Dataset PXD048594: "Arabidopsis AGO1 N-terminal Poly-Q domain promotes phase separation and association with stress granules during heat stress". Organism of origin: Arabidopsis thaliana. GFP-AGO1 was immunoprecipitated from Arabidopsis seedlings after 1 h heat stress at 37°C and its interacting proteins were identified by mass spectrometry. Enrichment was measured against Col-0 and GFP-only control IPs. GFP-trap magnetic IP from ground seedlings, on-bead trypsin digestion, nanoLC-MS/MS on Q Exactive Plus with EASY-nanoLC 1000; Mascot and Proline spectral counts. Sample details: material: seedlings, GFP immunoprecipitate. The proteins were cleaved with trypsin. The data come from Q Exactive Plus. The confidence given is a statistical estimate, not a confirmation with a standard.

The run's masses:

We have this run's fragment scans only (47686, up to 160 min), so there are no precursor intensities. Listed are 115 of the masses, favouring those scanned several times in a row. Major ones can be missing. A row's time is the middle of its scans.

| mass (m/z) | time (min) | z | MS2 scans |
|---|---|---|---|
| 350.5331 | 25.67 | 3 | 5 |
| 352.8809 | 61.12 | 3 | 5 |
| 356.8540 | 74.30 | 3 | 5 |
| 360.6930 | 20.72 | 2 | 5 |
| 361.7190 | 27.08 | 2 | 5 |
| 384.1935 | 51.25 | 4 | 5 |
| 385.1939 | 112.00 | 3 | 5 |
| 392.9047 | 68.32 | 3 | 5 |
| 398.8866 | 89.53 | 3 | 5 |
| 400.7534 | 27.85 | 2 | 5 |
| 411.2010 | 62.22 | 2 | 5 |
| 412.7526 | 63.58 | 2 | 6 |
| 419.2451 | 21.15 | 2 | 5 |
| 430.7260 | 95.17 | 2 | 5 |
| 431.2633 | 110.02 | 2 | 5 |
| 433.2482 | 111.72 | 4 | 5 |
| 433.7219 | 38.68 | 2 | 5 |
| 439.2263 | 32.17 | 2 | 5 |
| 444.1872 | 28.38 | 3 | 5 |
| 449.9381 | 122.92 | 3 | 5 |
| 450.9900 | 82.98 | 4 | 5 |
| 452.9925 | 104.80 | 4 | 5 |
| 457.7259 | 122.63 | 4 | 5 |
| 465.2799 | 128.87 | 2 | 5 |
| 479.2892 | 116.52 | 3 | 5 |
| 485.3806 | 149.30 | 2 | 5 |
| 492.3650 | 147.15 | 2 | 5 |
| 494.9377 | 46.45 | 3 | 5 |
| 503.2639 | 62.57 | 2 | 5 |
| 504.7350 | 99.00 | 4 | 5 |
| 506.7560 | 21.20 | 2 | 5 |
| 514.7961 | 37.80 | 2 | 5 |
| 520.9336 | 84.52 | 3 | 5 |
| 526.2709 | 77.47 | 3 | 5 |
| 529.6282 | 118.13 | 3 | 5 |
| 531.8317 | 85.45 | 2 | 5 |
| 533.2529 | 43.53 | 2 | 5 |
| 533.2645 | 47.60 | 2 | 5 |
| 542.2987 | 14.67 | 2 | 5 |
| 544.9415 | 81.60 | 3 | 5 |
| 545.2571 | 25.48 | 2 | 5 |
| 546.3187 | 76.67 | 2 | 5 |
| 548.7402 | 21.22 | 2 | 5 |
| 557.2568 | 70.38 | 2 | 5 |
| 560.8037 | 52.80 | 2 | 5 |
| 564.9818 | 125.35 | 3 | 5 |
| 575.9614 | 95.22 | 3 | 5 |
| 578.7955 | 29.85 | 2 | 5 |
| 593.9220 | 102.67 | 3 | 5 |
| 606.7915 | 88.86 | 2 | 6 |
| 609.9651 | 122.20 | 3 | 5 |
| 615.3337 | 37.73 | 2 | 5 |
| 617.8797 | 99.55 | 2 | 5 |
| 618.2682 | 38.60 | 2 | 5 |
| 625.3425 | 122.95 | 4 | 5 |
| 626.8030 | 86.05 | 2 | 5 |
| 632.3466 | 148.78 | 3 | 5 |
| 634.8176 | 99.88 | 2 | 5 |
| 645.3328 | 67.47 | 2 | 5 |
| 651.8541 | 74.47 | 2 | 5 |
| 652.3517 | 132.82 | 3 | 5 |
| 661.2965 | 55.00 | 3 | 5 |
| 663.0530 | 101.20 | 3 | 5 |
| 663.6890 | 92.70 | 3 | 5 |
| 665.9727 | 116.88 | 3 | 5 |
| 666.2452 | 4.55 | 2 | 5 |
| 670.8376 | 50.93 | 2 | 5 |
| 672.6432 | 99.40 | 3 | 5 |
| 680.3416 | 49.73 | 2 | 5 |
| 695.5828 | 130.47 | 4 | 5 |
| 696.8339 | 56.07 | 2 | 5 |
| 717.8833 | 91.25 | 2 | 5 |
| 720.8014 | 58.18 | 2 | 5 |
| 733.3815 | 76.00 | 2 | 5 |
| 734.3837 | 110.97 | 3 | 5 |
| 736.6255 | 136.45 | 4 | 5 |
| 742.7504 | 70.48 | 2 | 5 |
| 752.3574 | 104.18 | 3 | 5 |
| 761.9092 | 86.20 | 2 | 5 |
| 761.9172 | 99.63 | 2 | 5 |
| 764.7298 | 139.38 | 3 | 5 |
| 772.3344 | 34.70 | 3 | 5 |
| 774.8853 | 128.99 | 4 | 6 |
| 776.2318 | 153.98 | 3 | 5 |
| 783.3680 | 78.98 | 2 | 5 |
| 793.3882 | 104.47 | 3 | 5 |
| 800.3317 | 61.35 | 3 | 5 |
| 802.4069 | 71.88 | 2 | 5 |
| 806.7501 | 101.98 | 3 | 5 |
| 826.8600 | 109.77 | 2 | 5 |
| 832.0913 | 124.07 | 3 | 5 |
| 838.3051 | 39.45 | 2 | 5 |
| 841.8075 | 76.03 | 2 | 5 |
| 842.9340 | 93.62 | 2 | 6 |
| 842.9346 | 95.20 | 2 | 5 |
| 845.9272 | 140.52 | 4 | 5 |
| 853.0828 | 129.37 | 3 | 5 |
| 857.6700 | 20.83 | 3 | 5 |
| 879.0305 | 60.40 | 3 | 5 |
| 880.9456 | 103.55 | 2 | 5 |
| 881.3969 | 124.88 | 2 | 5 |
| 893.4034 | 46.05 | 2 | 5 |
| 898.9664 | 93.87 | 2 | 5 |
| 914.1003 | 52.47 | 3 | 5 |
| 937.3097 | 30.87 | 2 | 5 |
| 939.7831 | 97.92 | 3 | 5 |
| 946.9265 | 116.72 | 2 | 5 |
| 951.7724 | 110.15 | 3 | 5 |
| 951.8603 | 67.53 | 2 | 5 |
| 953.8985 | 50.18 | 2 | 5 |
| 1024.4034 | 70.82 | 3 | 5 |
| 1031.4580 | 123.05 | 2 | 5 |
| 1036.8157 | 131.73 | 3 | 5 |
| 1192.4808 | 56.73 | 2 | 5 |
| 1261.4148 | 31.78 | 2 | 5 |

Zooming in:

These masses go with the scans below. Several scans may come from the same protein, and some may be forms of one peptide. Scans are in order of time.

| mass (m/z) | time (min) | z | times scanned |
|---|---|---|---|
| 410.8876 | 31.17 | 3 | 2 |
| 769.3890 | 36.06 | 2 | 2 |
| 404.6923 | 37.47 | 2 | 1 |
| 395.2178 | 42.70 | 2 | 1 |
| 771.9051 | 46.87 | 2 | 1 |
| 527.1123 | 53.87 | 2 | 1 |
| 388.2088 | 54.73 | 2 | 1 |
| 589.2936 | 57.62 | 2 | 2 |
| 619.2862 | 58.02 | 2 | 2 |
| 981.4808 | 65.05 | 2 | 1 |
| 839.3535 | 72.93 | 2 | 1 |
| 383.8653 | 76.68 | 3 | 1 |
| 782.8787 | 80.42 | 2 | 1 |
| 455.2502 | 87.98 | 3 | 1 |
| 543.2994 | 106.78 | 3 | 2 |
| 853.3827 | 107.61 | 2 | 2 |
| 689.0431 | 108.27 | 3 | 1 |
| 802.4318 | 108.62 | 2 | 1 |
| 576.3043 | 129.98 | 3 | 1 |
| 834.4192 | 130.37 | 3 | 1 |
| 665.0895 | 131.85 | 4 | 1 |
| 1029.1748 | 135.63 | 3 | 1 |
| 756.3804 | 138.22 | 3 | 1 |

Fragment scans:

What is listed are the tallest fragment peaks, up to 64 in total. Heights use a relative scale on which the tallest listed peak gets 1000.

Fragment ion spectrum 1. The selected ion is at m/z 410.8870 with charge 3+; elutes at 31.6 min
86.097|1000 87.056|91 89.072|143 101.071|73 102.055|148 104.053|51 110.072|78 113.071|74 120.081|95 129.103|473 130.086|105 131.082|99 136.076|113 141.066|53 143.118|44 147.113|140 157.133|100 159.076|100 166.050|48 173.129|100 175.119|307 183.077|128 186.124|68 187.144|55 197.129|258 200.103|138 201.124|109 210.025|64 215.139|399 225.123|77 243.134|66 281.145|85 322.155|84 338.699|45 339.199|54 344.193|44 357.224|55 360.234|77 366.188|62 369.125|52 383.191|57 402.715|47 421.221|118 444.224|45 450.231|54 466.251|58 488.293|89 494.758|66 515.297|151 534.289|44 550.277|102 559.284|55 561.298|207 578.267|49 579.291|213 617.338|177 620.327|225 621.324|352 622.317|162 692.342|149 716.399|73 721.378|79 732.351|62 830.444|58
Sequences that fit:
#1 LEGTNVEQGKR	confident
From: Succinate--CoA ligase [ADP-forming] subunit beta, mitochondrial (At2g20420, O82662)
Assigned peaks:
* 175.119 = y(1) +R
* 360.234 = y(3) +GK
* 488.293 = y(4) +Q
* 617.338 = y(5) +E
* 716.399 = y(6) +V
* 830.444 = y(7) +N
* 466.251 = y(8)^2 +T
* 494.758 = y(9)^2 +G
* 559.284 = y(10)^2 +E
* 243.134 = b(2) +LE
* 550.277 = y(10)-18^2
* 225.123 = b(2)-18
* 383.191 = b(4)-18
* 215.139 = a(2)
* 86.097 = imm. L/I
* 87.056 = imm. N
* 101.071 = imm. Q
* 102.055 = imm. E

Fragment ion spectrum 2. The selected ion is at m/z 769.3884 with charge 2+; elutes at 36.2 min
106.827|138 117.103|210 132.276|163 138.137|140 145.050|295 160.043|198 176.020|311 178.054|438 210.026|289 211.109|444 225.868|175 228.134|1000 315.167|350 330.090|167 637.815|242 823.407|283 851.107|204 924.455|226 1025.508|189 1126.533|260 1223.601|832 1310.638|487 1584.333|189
Sequences that fit:
#1 VQSPTTTTTNATTSK	probable
From: CLP protease regulatory subunit CLPX3, mitochondrial (CLPX3, Q66GN9)
Assigned peaks:
* 823.407 = y(8)
* 924.455 = y(9) +T
* 1025.508 = y(10) +T
* 1223.601 = y(12) +PT
* 1310.638 = y(13) +S
* 228.134 = b(2) +VQ
* 315.167 = b(3) +S
* 211.109 = b(2)-17

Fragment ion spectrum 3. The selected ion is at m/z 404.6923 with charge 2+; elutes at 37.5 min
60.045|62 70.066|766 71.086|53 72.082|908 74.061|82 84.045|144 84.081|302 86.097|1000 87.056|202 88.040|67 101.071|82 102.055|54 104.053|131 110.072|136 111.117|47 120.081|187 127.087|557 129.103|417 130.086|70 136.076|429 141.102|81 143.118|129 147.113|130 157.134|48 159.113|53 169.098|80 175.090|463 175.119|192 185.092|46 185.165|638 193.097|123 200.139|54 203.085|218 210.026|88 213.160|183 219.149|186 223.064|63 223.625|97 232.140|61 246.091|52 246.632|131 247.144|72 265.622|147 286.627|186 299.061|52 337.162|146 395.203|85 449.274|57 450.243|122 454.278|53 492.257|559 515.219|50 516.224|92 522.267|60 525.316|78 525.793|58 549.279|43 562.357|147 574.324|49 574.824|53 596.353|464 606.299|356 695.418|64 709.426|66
Sequences that fit:
#1 AMNPYGR	confident
From: Bifunctional UDP-glucose 4-epimerase and UDP-xylose 4-epimerase 1 (UGE1, Q42605) (or a close relative)
Assigned peaks:
* 175.119 = y(1) +R
* 232.140 = y(2) +G
* 395.203 = y(3) +Y
* 492.257 = y(4) +P
* 246.632 = y(4)^2
* 606.299 = y(5) +N
* 203.085 = b(2) +AM
* 175.090 = a(2)
* 70.066 = imm. P
* 87.056 = imm. N
* 104.053 = imm. M
* 136.076 = imm. Y
Probably co-isolated: LVAAGHIK [z=2] - y(1) 147.113, b(2) 213.160, y(4) 454.278, y(5) 525.316, y(6) 596.353, y(7) 695.418

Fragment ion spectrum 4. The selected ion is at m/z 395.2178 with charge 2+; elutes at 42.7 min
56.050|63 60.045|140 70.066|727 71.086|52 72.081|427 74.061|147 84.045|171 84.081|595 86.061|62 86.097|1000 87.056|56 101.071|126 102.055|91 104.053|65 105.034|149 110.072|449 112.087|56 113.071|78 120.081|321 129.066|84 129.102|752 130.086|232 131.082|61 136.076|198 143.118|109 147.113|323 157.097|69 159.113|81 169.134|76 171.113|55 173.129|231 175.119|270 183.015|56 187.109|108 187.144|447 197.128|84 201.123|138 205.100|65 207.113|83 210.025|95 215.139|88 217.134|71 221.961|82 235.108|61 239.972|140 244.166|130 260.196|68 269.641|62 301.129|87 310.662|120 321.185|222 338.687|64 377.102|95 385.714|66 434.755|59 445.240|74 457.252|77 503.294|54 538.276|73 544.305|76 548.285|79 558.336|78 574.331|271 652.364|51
Sequences that fit:
#1 HYAISAK	likely
#2 FPVSNPK picked at isotope +1	unlikely
More than one sequence is compatible with the scan.
From: Calreticulin-3 (CRT3, O04153), if the peptide is right
Assigned peaks (first sequence):
* 147.113 = y(1) +K
* 652.364 = y(6)
* 301.129 = b(2) +HY
* 129.102 = y(1)-18
* 130.086 = y(1)-17
* 201.123 = y(2)-17
* 60.045 = imm. S
* 84.081 = imm. K-17
* 86.097 = imm. L/I
* 110.072 = imm. H
* 136.076 = imm. Y

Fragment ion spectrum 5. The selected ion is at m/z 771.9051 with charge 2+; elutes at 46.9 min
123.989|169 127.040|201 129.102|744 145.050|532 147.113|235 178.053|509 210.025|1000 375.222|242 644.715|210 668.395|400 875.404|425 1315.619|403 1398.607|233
Sequences that fit:
#1 KVESGGSETPPVVEK	probable
From: Eukaryotic translation initiation factor 4B1 (EIF4B1, Q9LIN5)
Assigned peaks:
* 147.113 = y(1) +K
* 375.222 = y(3) +VE
* 668.395 = y(6) +PPV
* 1315.619 = y(13)
* 875.404 = b(9)
* 129.102 = y(1)-18

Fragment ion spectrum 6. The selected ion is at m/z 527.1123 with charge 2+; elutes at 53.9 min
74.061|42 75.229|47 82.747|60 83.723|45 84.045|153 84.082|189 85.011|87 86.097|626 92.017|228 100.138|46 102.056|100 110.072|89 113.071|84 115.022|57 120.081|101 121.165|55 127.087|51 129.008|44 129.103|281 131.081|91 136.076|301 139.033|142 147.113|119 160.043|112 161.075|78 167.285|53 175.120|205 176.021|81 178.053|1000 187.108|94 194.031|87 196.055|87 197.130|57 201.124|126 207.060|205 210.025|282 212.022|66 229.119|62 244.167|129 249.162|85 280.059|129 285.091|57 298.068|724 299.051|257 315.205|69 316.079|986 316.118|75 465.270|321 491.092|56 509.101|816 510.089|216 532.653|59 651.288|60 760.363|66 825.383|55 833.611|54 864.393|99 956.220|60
Sequences that fit: unidentified

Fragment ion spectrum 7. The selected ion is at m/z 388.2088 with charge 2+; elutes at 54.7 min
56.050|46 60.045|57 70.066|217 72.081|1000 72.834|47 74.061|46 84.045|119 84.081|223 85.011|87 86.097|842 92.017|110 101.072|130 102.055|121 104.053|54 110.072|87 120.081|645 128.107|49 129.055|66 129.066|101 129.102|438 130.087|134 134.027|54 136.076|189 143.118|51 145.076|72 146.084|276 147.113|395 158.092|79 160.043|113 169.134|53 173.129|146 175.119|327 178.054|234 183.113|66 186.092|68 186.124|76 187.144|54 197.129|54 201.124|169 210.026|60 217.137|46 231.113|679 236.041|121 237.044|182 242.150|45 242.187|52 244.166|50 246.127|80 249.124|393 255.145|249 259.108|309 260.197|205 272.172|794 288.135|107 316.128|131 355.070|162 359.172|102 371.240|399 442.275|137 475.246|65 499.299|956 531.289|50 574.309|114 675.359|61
Sequences that fit:
#1 EFGAVPR	confident
From: Ferredoxin--nitrite reductase, chloroplastic (NIR1, Q39161)
Assigned peaks:
* 175.119 = y(1) +R
* 272.172 = y(2) +P
* 371.240 = y(3) +V
* 442.275 = y(4) +A
* 499.299 = y(5) +G
* 158.092 = y(1)-17
* 255.145 = y(2)-17
* 259.108 = b(2)-18
* 316.128 = b(3)-18
* 102.055 = a(1)
* 249.124 = a(2)
* 101.072 = int GA-28
* 129.066 = int GA
* 169.134 = int VP-28
* 197.129 = int VP
* 70.066 = imm. P
* 72.081 = imm. V
* 84.045 = imm. E-18
* 120.081 = imm. F

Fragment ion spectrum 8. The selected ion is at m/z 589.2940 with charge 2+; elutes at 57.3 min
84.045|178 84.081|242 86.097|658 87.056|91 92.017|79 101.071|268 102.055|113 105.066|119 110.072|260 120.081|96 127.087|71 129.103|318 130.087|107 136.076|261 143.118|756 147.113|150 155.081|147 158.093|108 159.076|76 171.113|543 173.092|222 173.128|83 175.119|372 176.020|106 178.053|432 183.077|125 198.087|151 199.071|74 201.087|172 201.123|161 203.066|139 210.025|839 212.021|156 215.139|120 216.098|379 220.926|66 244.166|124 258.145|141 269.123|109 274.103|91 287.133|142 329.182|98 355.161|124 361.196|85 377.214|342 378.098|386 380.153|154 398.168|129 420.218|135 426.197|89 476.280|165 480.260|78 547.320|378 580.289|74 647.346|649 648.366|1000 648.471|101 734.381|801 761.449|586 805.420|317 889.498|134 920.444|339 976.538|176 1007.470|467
Sequences that fit:
#1 GLSDASGGLSSAR	confident
From: KH domain-containing protein HEN4 (HEN4, F4KDN0)
Assigned peaks:
* 175.119 = y(1) +R
* 420.218 = y(4) +SSA
* 647.346 = y(7) +GGL
* 734.381 = y(8) +S
* 805.420 = y(9) +A
* 920.444 = y(10) +D
* 1007.470 = y(11) +S
* 171.113 = b(2) +GL
* 258.145 = b(3) +S
* 158.093 = y(1)-17
* 355.161 = b(4)-18
* 426.197 = b(5)-18
* 143.118 = a(2)
* 580.289 = prec-18^2
* 198.087 = int ASG-18
* 216.098 = int ASG
* 274.103 = int SDA
* 86.097 = imm. L/I
Probably co-isolated: EASQLTAVTTR [z=2] - b(2) 201.087, y(3) 377.214, y(4) 476.280, y(5) 547.320, y(6) 648.366, y(7) 761.449, y(9) 976.538

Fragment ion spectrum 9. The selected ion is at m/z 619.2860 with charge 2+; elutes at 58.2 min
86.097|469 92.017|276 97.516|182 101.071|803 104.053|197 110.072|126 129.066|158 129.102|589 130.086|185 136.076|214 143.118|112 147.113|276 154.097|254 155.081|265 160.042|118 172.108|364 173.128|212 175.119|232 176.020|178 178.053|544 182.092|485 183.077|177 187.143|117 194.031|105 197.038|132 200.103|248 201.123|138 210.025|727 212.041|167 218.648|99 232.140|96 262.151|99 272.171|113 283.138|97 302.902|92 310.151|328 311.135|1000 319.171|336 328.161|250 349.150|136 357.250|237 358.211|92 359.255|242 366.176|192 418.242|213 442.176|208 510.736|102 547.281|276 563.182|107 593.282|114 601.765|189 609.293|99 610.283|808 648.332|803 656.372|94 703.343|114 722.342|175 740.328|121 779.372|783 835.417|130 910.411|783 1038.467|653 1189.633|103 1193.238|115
Sequences that fit:
#1 QAQMMTEVSGR	confident
From: V-type proton ATPase subunit a2 (VHA-a2, Q9SJT7)
Assigned peaks:
* 175.119 = y(1) +R
* 232.140 = y(2) +G
* 319.171 = y(3) +S
* 418.242 = y(4) +V
* 547.281 = y(5) +E
* 648.332 = y(6) +T
* 779.372 = y(7) +M
* 910.411 = y(8) +M
* 1038.467 = y(9) +Q
* 200.103 = b(2) +QA
* 328.161 = b(3) +Q
* 510.736 = y(9)-18^2
* 182.092 = b(2)-18
* 183.077 = b(2)-17
* 310.151 = b(3)-18
* 311.135 = b(3)-17
* 442.176 = b(4)-17
* 101.071 = a(1)
* 172.108 = a(2)
* 610.283 = prec-18^2
* 104.053 = imm. M

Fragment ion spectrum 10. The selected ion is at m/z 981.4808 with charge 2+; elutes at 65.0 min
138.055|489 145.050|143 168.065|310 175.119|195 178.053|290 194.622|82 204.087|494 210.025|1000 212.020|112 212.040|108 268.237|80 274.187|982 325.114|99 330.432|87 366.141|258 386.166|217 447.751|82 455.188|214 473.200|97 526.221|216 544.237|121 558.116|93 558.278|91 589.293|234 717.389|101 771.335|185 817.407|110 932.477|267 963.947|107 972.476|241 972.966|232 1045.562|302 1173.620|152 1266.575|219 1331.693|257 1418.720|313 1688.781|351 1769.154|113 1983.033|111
Sequences that fit:
#1 [+42.0106]-ATNGSASSAQLSQKEADVR	confident
From: Small ribosomal subunit protein uS2z (RPSaA, Q08682)
Assigned peaks:
* 175.119 = y(1) +R
* 274.187 = y(2) +V
* 589.293 = y(5) +EAD
* 717.389 = y(6) +K
* 932.477 = y(8) +SQ
* 1045.562 = y(9) +L
* 1173.620 = y(10) +Q
* 1331.693 = y(12) +SA
* 1418.720 = y(13) +S
* 817.407 = y(16)^2 +GSA
* 386.166 = b(4)
* 473.200 = b(5) +S
* 544.237 = b(6) +A
* 1688.781 = b(17)
* 455.188 = b(5)-18
* 526.221 = b(6)-18
* 972.476 = prec-18^2
* 972.966 = prec-17^2

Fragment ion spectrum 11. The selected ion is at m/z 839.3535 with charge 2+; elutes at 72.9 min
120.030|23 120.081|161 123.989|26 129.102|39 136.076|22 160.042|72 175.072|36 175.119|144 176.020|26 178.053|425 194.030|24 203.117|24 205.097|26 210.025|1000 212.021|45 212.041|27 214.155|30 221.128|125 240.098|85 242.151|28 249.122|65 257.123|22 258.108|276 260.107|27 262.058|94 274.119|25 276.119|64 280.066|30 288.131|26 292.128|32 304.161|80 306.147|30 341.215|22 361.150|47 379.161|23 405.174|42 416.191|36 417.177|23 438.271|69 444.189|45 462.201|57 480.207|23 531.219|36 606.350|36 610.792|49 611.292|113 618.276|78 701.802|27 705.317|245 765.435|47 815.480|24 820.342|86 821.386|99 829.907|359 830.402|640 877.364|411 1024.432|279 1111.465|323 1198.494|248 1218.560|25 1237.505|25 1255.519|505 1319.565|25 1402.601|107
Sequences that fit:
#1 SSTFGSSFGDSGQEER	confident
From: Eukaryotic translation initiation factor 4B1 (EIF4B1, Q9LIN5)
Assigned peaks:
* 175.119 = y(1) +R
* 304.161 = y(2) +E
* 618.276 = y(5) +GQE
* 705.317 = y(6) +S
* 820.342 = y(7) +D
* 877.364 = y(8) +G
* 1024.432 = y(9) +F
* 1111.465 = y(10) +S
* 1198.494 = y(11) +S
* 1255.519 = y(12) +G
* 1402.601 = y(13) +F
* 701.802 = y(13)^2
* 175.072 = b(2) +SS
* 276.119 = b(3) +T
* 480.207 = b(5) +FG
* 1237.505 = y(12)-18
* 258.108 = b(3)-18
* 405.174 = b(4)-18
* 462.201 = b(5)-18
* 205.097 = int FG
* 221.128 = int TF-28
* 249.122 = int TF
* 274.119 = int FGS-18
* 288.131 = int TFG-18
* 292.128 = int FGS
* 306.147 = int TFG
* 379.161 = int FGSS
* 120.081 = imm. F

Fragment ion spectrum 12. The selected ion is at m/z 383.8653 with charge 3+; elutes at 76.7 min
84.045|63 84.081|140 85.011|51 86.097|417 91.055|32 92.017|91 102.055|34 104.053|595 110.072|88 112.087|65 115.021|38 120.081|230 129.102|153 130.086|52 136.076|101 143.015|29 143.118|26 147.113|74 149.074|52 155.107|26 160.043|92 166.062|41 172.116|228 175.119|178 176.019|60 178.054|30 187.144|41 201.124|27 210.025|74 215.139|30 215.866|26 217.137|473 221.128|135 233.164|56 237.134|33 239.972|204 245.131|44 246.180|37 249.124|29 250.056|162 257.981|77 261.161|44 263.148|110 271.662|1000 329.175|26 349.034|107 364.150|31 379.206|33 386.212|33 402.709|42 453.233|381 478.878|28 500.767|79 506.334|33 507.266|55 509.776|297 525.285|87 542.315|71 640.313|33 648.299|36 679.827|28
Sequences that fit:
#1 MLTFDPNRR	confident
From: Mitogen-activated protein kinase 3 (MPK3, Q39023)
Assigned peaks:
* 175.119 = y(1) +R
* 542.315 = y(4) +PNR
* 271.662 = y(4)^2
* 329.175 = y(5)^2 +D
* 402.709 = y(6)^2 +F
* 453.233 = y(7)^2 +T
* 509.776 = y(8)^2 +L
* 245.131 = b(2) +ML
* 525.285 = y(4)-17
* 263.148 = y(4)-17^2
* 640.313 = y(5)-17
* 500.767 = y(8)-18^2
* 217.137 = a(2)
* 187.144 = int LT-28
* 215.139 = int LT
* 221.128 = int TF-28
* 249.124 = int TF
* 364.150 = int TFD
* 86.097 = imm. L/I
* 104.053 = imm. M
* 112.087 = imm. R-17
* 120.081 = imm. F

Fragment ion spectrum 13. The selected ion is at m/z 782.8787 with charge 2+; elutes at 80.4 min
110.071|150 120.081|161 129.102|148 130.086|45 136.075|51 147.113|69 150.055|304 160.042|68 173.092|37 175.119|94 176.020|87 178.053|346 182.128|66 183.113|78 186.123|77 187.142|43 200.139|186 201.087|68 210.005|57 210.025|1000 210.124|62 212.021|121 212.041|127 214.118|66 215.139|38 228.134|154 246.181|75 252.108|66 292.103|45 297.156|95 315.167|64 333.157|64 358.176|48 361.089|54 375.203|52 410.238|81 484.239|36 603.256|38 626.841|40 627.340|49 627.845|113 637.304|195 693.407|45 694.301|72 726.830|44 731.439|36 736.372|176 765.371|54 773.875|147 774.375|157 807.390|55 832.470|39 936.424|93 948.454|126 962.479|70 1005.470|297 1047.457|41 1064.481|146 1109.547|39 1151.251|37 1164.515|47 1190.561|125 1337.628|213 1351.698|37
Sequences that fit:
#1 QVFGQGPDVGNQYR	confident
From: Peptide methionine sulfoxide reductase A5 (MSRA5, Q9SL43)
Assigned peaks:
* 175.119 = y(1) +R
* 637.304 = y(5)
* 736.372 = y(6) +V
* 948.454 = y(8) +PD
* 1005.470 = y(9) +G
* 1190.561 = y(11) +GQ
* 1337.628 = y(12) +F
* 228.134 = b(2) +QV
* 375.203 = b(3) +F
* 210.124 = b(2)-18
* 358.176 = b(3)-17
* 200.139 = a(2)
* 773.875 = prec-18^2
* 333.157 = int FGQ
* 120.081 = imm. F
* 136.075 = imm. Y
* 774.375 = prec-18^2 M+1

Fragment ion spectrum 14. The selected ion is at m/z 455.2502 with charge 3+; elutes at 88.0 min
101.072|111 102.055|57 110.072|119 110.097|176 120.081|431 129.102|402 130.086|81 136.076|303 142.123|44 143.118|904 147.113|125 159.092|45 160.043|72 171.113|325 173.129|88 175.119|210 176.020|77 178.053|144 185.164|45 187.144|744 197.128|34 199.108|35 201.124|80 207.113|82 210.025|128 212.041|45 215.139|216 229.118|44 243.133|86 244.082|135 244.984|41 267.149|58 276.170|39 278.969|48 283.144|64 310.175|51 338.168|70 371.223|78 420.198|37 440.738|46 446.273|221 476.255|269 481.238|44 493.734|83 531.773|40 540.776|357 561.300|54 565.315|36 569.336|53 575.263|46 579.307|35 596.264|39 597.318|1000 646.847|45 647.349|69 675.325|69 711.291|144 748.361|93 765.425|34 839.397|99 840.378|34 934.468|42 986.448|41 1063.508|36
Sequences that fit:
#1 AVLEAYRDLGTR	confident
From: Ferredoxin--nitrite reductase, chloroplastic (NIR1, Q39161)
Assigned peaks:
* 175.119 = y(1) +R
* 276.170 = y(2) +T
* 446.273 = y(4) +LG
* 561.300 = y(5) +D
* 440.738 = y(7)^2 +YR
* 476.255 = y(8)^2 +A
* 540.776 = y(9)^2 +E
* 597.318 = y(10)^2 +L
* 646.847 = y(11)^2 +V
* 171.113 = b(2) +AV
* 934.468 = y(8)-17
* 531.773 = y(9)-18^2
* 143.118 = a(2)
* 201.124 = int DL-28
* 215.139 = int LE-28
* 229.118 = int DL
* 243.133 = int LE
* 102.055 = imm. E
* 136.076 = imm. Y
* 647.349 = y(11)^2 M+1

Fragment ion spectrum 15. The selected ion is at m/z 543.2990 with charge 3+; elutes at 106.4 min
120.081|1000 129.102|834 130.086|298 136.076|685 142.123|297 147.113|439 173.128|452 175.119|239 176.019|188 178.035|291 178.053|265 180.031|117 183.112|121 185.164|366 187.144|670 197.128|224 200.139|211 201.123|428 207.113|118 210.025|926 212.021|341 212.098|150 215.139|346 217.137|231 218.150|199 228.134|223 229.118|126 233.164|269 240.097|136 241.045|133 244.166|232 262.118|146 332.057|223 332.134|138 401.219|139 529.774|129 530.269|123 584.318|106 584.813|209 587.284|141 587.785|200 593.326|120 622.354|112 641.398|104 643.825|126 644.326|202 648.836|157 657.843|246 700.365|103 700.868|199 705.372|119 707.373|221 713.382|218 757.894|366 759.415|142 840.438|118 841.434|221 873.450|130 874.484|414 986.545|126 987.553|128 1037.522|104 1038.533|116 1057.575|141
Sequences that fit:
#1 ITVEQALNHQYLAK	confident
From: Mitogen-activated protein kinase 3 (MPK3, Q39023)
Assigned peaks:
* 147.113 = y(1) +K
* 218.150 = y(2) +A
* 622.354 = y(5) +QYL
* 759.415 = y(6) +H
* 873.450 = y(7) +N
* 986.545 = y(8) +L
* 1057.575 = y(9) +A
* 593.326 = y(10)^2 +Q
* 657.843 = y(11)^2 +E
* 707.373 = y(12)^2 +V
* 757.894 = y(13)^2 +T
* 215.139 = b(2) +IT
* 129.102 = y(1)-18
* 130.086 = y(1)-17
* 200.139 = y(2)-18
* 201.123 = y(2)-17
* 584.813 = y(10)-17^2
* 648.836 = y(11)-18^2
* 197.128 = b(2)-18
* 187.144 = a(2)
* 136.076 = imm. Y
* 987.553 = y(8) M+1

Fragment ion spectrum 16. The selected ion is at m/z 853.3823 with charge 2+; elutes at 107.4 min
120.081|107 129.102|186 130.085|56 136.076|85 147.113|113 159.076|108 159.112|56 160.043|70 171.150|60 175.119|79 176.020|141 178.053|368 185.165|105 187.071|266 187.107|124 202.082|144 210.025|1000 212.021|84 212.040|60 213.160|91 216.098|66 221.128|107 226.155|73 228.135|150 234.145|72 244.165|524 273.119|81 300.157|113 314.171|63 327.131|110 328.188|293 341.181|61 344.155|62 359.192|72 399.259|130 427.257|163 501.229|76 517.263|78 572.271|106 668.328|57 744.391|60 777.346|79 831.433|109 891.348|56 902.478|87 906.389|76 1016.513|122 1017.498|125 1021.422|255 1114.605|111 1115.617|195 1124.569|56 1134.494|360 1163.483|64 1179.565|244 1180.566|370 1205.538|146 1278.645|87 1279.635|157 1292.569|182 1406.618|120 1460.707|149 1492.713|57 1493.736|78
Sequences that fit:
#1 DALNSAIDEEMSADPK	confident
From: Pyruvate dehydrogenase E1 component subunit beta-1, mitochondrial (PDH2, Q38799)
Assigned peaks:
* 147.113 = y(1) +K
* 244.165 = y(2) +P
* 359.192 = y(3) +D
* 517.263 = y(5) +SA
* 777.346 = y(7) +EM
* 906.389 = y(8) +E
* 1021.422 = y(9) +D
* 1134.494 = y(10) +I
* 1205.538 = y(11) +A
* 1292.569 = y(12) +S
* 1406.618 = y(13) +N
* 187.071 = b(2) +DA
* 300.157 = b(3) +L
* 501.229 = b(5) +NS
* 572.271 = b(6) +A
* 129.102 = y(1)-18
* 130.085 = y(1)-17
* 226.155 = y(2)-18
* 341.181 = y(3)-18
* 668.328 = b(7)-17
* 159.076 = a(2)
* 273.119 = int NSA

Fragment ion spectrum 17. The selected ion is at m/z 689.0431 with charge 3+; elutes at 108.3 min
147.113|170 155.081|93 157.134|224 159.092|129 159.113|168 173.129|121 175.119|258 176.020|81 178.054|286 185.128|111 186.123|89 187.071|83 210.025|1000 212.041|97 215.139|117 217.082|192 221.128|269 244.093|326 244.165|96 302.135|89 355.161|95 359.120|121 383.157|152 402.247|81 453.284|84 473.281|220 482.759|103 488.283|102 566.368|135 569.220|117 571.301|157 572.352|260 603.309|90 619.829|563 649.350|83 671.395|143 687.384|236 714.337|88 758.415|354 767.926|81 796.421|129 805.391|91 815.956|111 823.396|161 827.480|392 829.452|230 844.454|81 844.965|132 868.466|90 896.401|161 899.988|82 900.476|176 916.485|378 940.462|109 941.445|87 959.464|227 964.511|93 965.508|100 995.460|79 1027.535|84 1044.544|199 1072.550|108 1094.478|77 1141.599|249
Sequences that fit:
#1 GKGPIIFNPPQSAADVAQVR	confident
From: Uroporphyrinogen decarboxylase 2, chloroplastic (HEME2, O22886)
Assigned peaks:
* 175.119 = y(1) +R
* 402.247 = y(3) +QV
* 473.281 = y(4) +A
* 572.352 = y(5) +V
* 687.384 = y(6) +D
* 758.415 = y(7) +A
* 829.452 = y(8) +A
* 916.485 = y(9) +S
* 1044.544 = y(10) +Q
* 1141.599 = y(11) +P
* 571.301 = y(11)^2
* 619.829 = y(12)^2 +P
* 186.123 = b(2) +GK
* 453.284 = b(5) +GPI
* 566.368 = b(6) +I
* 827.480 = b(8) +FN

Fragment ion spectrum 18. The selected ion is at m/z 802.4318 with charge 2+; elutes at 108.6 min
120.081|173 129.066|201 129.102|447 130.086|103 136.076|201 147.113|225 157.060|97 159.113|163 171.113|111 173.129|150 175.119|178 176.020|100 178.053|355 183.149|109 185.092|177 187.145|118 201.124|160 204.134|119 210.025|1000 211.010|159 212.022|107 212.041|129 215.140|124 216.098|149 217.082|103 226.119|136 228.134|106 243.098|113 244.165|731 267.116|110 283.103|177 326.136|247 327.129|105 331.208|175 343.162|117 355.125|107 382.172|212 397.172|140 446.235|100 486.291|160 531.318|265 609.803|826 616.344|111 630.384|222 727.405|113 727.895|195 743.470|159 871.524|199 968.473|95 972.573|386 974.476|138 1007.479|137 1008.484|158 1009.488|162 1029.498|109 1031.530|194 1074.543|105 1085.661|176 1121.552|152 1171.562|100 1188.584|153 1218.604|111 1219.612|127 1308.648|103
Sequences that fit:
#1 GASSSELTQIVSTVPK	confident
From: non-specific serine/threonine protein kinase (AT9943_LOCUS4380, A0A7G2E1V3)
Assigned peaks:
* 147.113 = y(1) +K
* 244.165 = y(2) +P
* 531.318 = y(5) +STV
* 630.384 = y(6) +V
* 743.470 = y(7) +I
* 871.524 = y(8) +Q
* 972.573 = y(9) +T
* 1085.661 = y(10) +L
* 129.066 = b(2) +GA
* 216.098 = b(3) +S
* 974.476 = b(10)
* 129.102 = y(1)-18
* 130.086 = y(1)-17

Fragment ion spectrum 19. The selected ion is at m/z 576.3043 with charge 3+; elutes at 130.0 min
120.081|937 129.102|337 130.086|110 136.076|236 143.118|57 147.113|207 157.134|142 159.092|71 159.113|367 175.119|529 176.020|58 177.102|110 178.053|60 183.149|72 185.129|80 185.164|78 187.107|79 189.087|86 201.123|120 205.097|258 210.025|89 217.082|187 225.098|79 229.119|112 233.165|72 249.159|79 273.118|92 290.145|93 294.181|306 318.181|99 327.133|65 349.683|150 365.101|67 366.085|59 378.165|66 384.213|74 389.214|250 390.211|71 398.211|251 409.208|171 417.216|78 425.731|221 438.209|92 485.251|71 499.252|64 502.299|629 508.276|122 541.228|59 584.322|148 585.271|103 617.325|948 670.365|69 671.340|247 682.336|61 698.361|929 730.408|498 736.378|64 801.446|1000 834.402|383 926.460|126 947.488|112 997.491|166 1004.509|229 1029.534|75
Sequences that fit:
#1 LFSHVNPMAIDLVDR	confident
From: Mitogen-activated protein kinase 3 (MPK3, Q39023)
Assigned peaks:
* 175.119 = y(1) +R
* 290.145 = y(2) +D
* 389.214 = y(3) +V
* 502.299 = y(4) +L
* 617.325 = y(5) +D
* 730.408 = y(6) +I
* 801.446 = y(7) +A
* 1029.534 = y(9) +PM
* 485.251 = b(4)
* 584.322 = b(5) +V
* 698.361 = b(6) +N
* 349.683 = b(6)^2
* 398.211 = b(7)^2 +P
* 926.460 = b(8) +M
* 997.491 = b(9) +A
* 499.252 = b(9)^2
* 273.118 = y(2)-17
* 233.165 = a(2)
* 670.365 = a(6)
* 157.134 = int AI-28
* 185.129 = int AI
* 201.123 = int ID-28
* 225.098 = int SH
* 229.119 = int ID
* 438.209 = int SHVN
* 120.081 = imm. F

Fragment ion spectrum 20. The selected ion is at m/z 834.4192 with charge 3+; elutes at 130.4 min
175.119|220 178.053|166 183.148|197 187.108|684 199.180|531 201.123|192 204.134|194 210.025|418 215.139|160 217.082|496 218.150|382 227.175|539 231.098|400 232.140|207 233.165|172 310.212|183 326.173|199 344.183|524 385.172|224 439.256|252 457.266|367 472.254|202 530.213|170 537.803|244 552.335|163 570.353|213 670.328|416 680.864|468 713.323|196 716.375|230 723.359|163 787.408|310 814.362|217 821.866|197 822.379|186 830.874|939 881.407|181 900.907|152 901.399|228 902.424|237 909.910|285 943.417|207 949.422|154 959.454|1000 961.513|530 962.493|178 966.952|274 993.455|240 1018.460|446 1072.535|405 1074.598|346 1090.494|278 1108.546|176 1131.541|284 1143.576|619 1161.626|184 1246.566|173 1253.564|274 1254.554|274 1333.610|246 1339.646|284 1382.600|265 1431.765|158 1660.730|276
Sequences that fit:
#1 LLTELLGTPTESDLGFTHNEDAK	confident
From: Mitogen-activated protein kinase 3 (MPK3, Q39023)
Assigned peaks:
* 218.150 = y(2) +AK
* 713.323 = y(6)
* 814.362 = y(7) +T
* 1018.460 = y(9) +GF
* 1131.541 = y(10) +L
* 1246.566 = y(11) +D
* 1333.610 = y(12) +S
* 1660.730 = y(15) +PTE
* 830.874 = y(15)^2
* 881.407 = y(16)^2 +T
* 909.910 = y(17)^2 +G
* 227.175 = b(2) +LL
* 457.266 = b(4) +TE
* 570.353 = b(5) +L
* 201.123 = y(2)-17
* 943.417 = y(8)-18
* 821.866 = y(15)-18^2
* 900.907 = y(17)-18^2
* 901.399 = y(17)-17^2
* 310.212 = b(3)-18
* 439.256 = b(4)-18
* 552.335 = b(5)-18
* 199.180 = a(2)
* 326.173 = int LTE-18
* 344.183 = int LTE
* 530.213 = int PTESD
Probably co-isolated: RVQLAETYLSQAALGDANADAIGR [z=3] - y(1) 175.119, y(2) 232.140, y(8) 787.408, y(10) 959.454, b(8) 961.513, y(11) 1072.535, b(9) 1074.598, y(12) 1143.576, b(10) 1161.626, b(13) 1431.765

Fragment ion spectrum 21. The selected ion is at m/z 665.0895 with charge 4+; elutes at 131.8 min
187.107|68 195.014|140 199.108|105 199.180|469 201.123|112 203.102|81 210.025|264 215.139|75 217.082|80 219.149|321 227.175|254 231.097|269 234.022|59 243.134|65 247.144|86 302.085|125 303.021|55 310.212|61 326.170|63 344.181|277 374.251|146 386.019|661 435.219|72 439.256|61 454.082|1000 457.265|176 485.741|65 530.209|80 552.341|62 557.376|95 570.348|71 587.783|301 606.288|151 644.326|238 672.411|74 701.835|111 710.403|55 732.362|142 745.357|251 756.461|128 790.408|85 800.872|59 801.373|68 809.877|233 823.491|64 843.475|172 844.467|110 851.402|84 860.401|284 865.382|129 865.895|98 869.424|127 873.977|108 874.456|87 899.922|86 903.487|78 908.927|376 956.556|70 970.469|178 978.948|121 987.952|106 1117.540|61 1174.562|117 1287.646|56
Compared with scan 20, this peptide measures about 156.09 Da heavier. The peaks in common include scan 20's b(2), b(4) and b(5). Shifted by that mass: scan 20's y(2) to 374.251 (y(3) here), y(6) to 869.424 (y(7) here), y(7) to 970.469 (y(8) here), y(9) to 1174.562 (y(10) here), y(10) to 1287.646 (y(11) here).
Sequences that fit:
#1 LLTELLGTPTESDLGFTHNEDAKR	confident
From: Mitogen-activated protein kinase 3 (MPK3, Q39023)
Assigned peaks:
* 374.251 = y(3) +AKR
* 732.362 = y(6) +NED
* 869.424 = y(7) +H
* 435.219 = y(7)^2
* 970.469 = y(8) +T
* 485.741 = y(8)^2
* 1117.540 = y(9) +F
* 1174.562 = y(10) +G
* 587.783 = y(10)^2
* 1287.646 = y(11) +L
* 644.326 = y(11)^2
* 701.835 = y(12)^2 +D
* 745.357 = y(13)^2 +S
* 809.877 = y(14)^2 +E
* 860.401 = y(15)^2 +T
* 908.927 = y(16)^2 +P
* 606.288 = y(16)^3
* 987.952 = y(18)^2 +GT
* 227.175 = b(2) +LL
* 457.265 = b(4) +TE
* 570.348 = b(5) +L
* 851.402 = y(7)-18
* 800.872 = y(14)-18^2
* 899.922 = y(16)-18^2
* 978.948 = y(18)-18^2
* 310.212 = b(3)-18
* 439.256 = b(4)-18
* 552.341 = b(5)-18
* 823.491 = b(8)-18
* 199.180 = a(2)
* 199.108 = int TP
* 203.102 = int TE-28
* 215.139 = int LT
* 217.082 = int ES
* 231.097 = int TE
* 243.134 = int EL
* 326.170 = int LTE-18
* 344.181 = int LTE
* 530.209 = int PTESD
* 801.373 = y(14)-18^2 M+1

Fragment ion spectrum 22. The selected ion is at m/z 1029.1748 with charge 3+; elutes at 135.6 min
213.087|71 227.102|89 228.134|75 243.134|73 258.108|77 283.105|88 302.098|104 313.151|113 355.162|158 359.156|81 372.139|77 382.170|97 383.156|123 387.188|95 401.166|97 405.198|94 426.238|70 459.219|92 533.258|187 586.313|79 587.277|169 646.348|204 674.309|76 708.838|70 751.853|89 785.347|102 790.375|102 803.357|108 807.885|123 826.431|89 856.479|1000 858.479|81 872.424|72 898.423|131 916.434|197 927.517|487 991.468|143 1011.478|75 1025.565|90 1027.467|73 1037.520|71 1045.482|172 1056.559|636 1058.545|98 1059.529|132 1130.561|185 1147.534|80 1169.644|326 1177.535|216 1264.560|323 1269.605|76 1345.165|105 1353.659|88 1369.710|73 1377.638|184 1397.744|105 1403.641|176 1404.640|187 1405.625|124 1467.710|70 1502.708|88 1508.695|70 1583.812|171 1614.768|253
Sequences that fit:
#1 SATAQQSEIETEQVGEDLLEAPLLQEEK	confident
From: V-type proton ATPase subunit a2 (VHA-a2, Q9SJT7)
Assigned peaks:
* 405.198 = y(3) +EEK
* 533.258 = y(4) +Q
* 646.348 = y(5) +L
* 856.479 = y(7) +PL
* 927.517 = y(8) +A
* 1056.559 = y(9) +E
* 1169.644 = y(10) +L
* 1397.744 = y(12) +DL
* 1583.812 = y(14) +GE
* 459.219 = b(5)
* 587.277 = b(6) +Q
* 674.309 = b(7) +S
* 803.357 = b(8) +E
* 916.434 = b(9) +I
* 1045.482 = b(10) +E
* 1403.641 = b(13) +TEQ
* 1502.708 = b(14) +V
* 387.188 = y(3)-18
* 313.151 = b(4)-18
* 785.347 = b(8)-18
* 898.423 = b(9)-18
* 1027.467 = b(10)-18
* 228.134 = int QV
* 243.134 = int EI
* 258.108 = int EQ
* 302.098 = int GED
* 359.156 = int TEQ
* 401.166 = int VGED
* 1404.640 = b(13) M+1

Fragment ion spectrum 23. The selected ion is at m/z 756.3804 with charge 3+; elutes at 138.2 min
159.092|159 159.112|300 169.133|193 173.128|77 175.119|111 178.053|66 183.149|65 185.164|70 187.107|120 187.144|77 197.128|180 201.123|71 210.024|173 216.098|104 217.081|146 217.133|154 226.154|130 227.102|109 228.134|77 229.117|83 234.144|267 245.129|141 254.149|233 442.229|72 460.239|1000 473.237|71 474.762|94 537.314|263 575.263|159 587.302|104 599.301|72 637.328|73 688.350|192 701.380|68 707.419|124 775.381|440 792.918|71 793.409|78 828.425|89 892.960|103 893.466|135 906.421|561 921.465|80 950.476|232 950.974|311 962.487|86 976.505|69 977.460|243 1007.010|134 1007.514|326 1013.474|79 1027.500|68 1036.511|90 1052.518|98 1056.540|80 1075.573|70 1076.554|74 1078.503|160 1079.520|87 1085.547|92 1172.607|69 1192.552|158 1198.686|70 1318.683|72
Sequences that fit:
#1 VPFLDKDFINTAMSLDPESK	confident
From: Asparagine synthetase [glutamine-hydrolyzing] 1 (ASN1, P49078)
Assigned peaks:
* 234.144 = y(2) +SK
* 460.239 = y(4) +PE
* 575.263 = y(5) +D
* 688.350 = y(6) +L
* 775.381 = y(7) +S
* 906.421 = y(8) +M
* 977.460 = y(9) +A
* 1078.503 = y(10) +T
* 1192.552 = y(11) +N
* 197.128 = b(2) +VP
* 962.487 = b(8)
* 1075.573 = b(9) +I
* 442.229 = y(4)-18
* 1027.500 = y(18)-17^2
* 473.237 = b(8)-17^2
* 1172.607 = b(10)-17
* 637.328 = b(11)-17^2
* 169.133 = a(2)
* 173.128 = int SL-28
* 201.123 = int SL
* 216.098 = int NT
* 217.081 = int ES
* 217.133 = int PF-28
* 227.102 = int PE
* 228.134 = int IN
* 229.117 = int LD
* 245.129 = int PF

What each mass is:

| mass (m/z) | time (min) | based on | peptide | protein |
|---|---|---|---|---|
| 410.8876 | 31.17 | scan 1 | LEGTNVEQGKR | At2g20420 |
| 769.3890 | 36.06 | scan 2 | VQSPTTTTTNATTSK | CLPX3 |
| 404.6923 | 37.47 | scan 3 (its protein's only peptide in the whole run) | AMNPYGR | UGE1 (or a close relative) (rests on one peptide) |
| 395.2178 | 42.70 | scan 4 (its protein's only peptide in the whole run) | HYAISAK (uncertain) | CRT3, if the peptide is right (rests on one peptide) |
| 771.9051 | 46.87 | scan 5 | KVESGGSETPPVVEK | EIF4B1 |
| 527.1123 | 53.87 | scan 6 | unknown | - |
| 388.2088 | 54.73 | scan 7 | EFGAVPR | NIR1 |
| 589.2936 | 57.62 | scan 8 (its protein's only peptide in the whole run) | GLSDASGGLSSAR | HEN4 (rests on one peptide) |
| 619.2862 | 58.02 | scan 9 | QAQMMTEVSGR | VHA-a2 |
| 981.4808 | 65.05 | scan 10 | [+42.0106]-ATNGSASSAQLSQKEADVR | RPSaA |
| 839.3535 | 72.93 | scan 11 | SSTFGSSFGDSGQEER | EIF4B1 |
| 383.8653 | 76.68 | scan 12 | MLTFDPNRR | MPK3 |
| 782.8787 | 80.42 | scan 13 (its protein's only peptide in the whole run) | QVFGQGPDVGNQYR | MSRA5 (rests on one peptide) |
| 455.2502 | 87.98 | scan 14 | AVLEAYRDLGTR | NIR1 |
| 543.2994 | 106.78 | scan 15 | ITVEQALNHQYLAK | MPK3 |
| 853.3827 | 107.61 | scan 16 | DALNSAIDEEMSADPK | PDH2 |
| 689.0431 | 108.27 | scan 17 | GKGPIIFNPPQSAADVAQVR | HEME2 |
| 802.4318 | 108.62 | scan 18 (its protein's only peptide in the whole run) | GASSSELTQIVSTVPK | non-specific serine/threonine protein kinase (A0A7G2E1V3) (rests on one peptide) |
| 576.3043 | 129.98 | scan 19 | LFSHVNPMAIDLVDR | MPK3 |
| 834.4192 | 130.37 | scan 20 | LLTELLGTPTESDLGFTHNEDAK | MPK3 |
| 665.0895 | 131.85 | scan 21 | LLTELLGTPTESDLGFTHNEDAKR | MPK3 |
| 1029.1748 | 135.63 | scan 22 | SATAQQSEIETEQVGEDLLEAPLLQEEK | VHA-a2 |
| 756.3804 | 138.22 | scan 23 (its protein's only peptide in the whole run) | VPFLDKDFINTAMSLDPESK | ASN1 (rests on one peptide) |

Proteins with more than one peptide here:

- Scans 5 and 11: 2 peptides of Eukaryotic translation initiation factor 4B1 (EIF4B1, Q9LIN5). These scans cover residues 237-252 and 261-275 of its 532 residues.
- Scans 7 and 14: 2 peptides of Ferredoxin--nitrite reductase, chloroplastic (NIR1, Q39161). These scans cover residues 314-325 and 573-579 of its 586 residues.
- Scans 9 and 22: 2 peptides of V-type proton ATPase subunit a2 (VHA-a2, Q9SJT7). These scans cover residues 155-182 and 278-288 of its 821 residues.
- Scans 12, 15, 19, 20 and 21: 5 peptides of Mitogen-activated protein kinase 3 (MPK3, Q39023). These scans cover residues 250-273 and 289-326 of its 370 residues.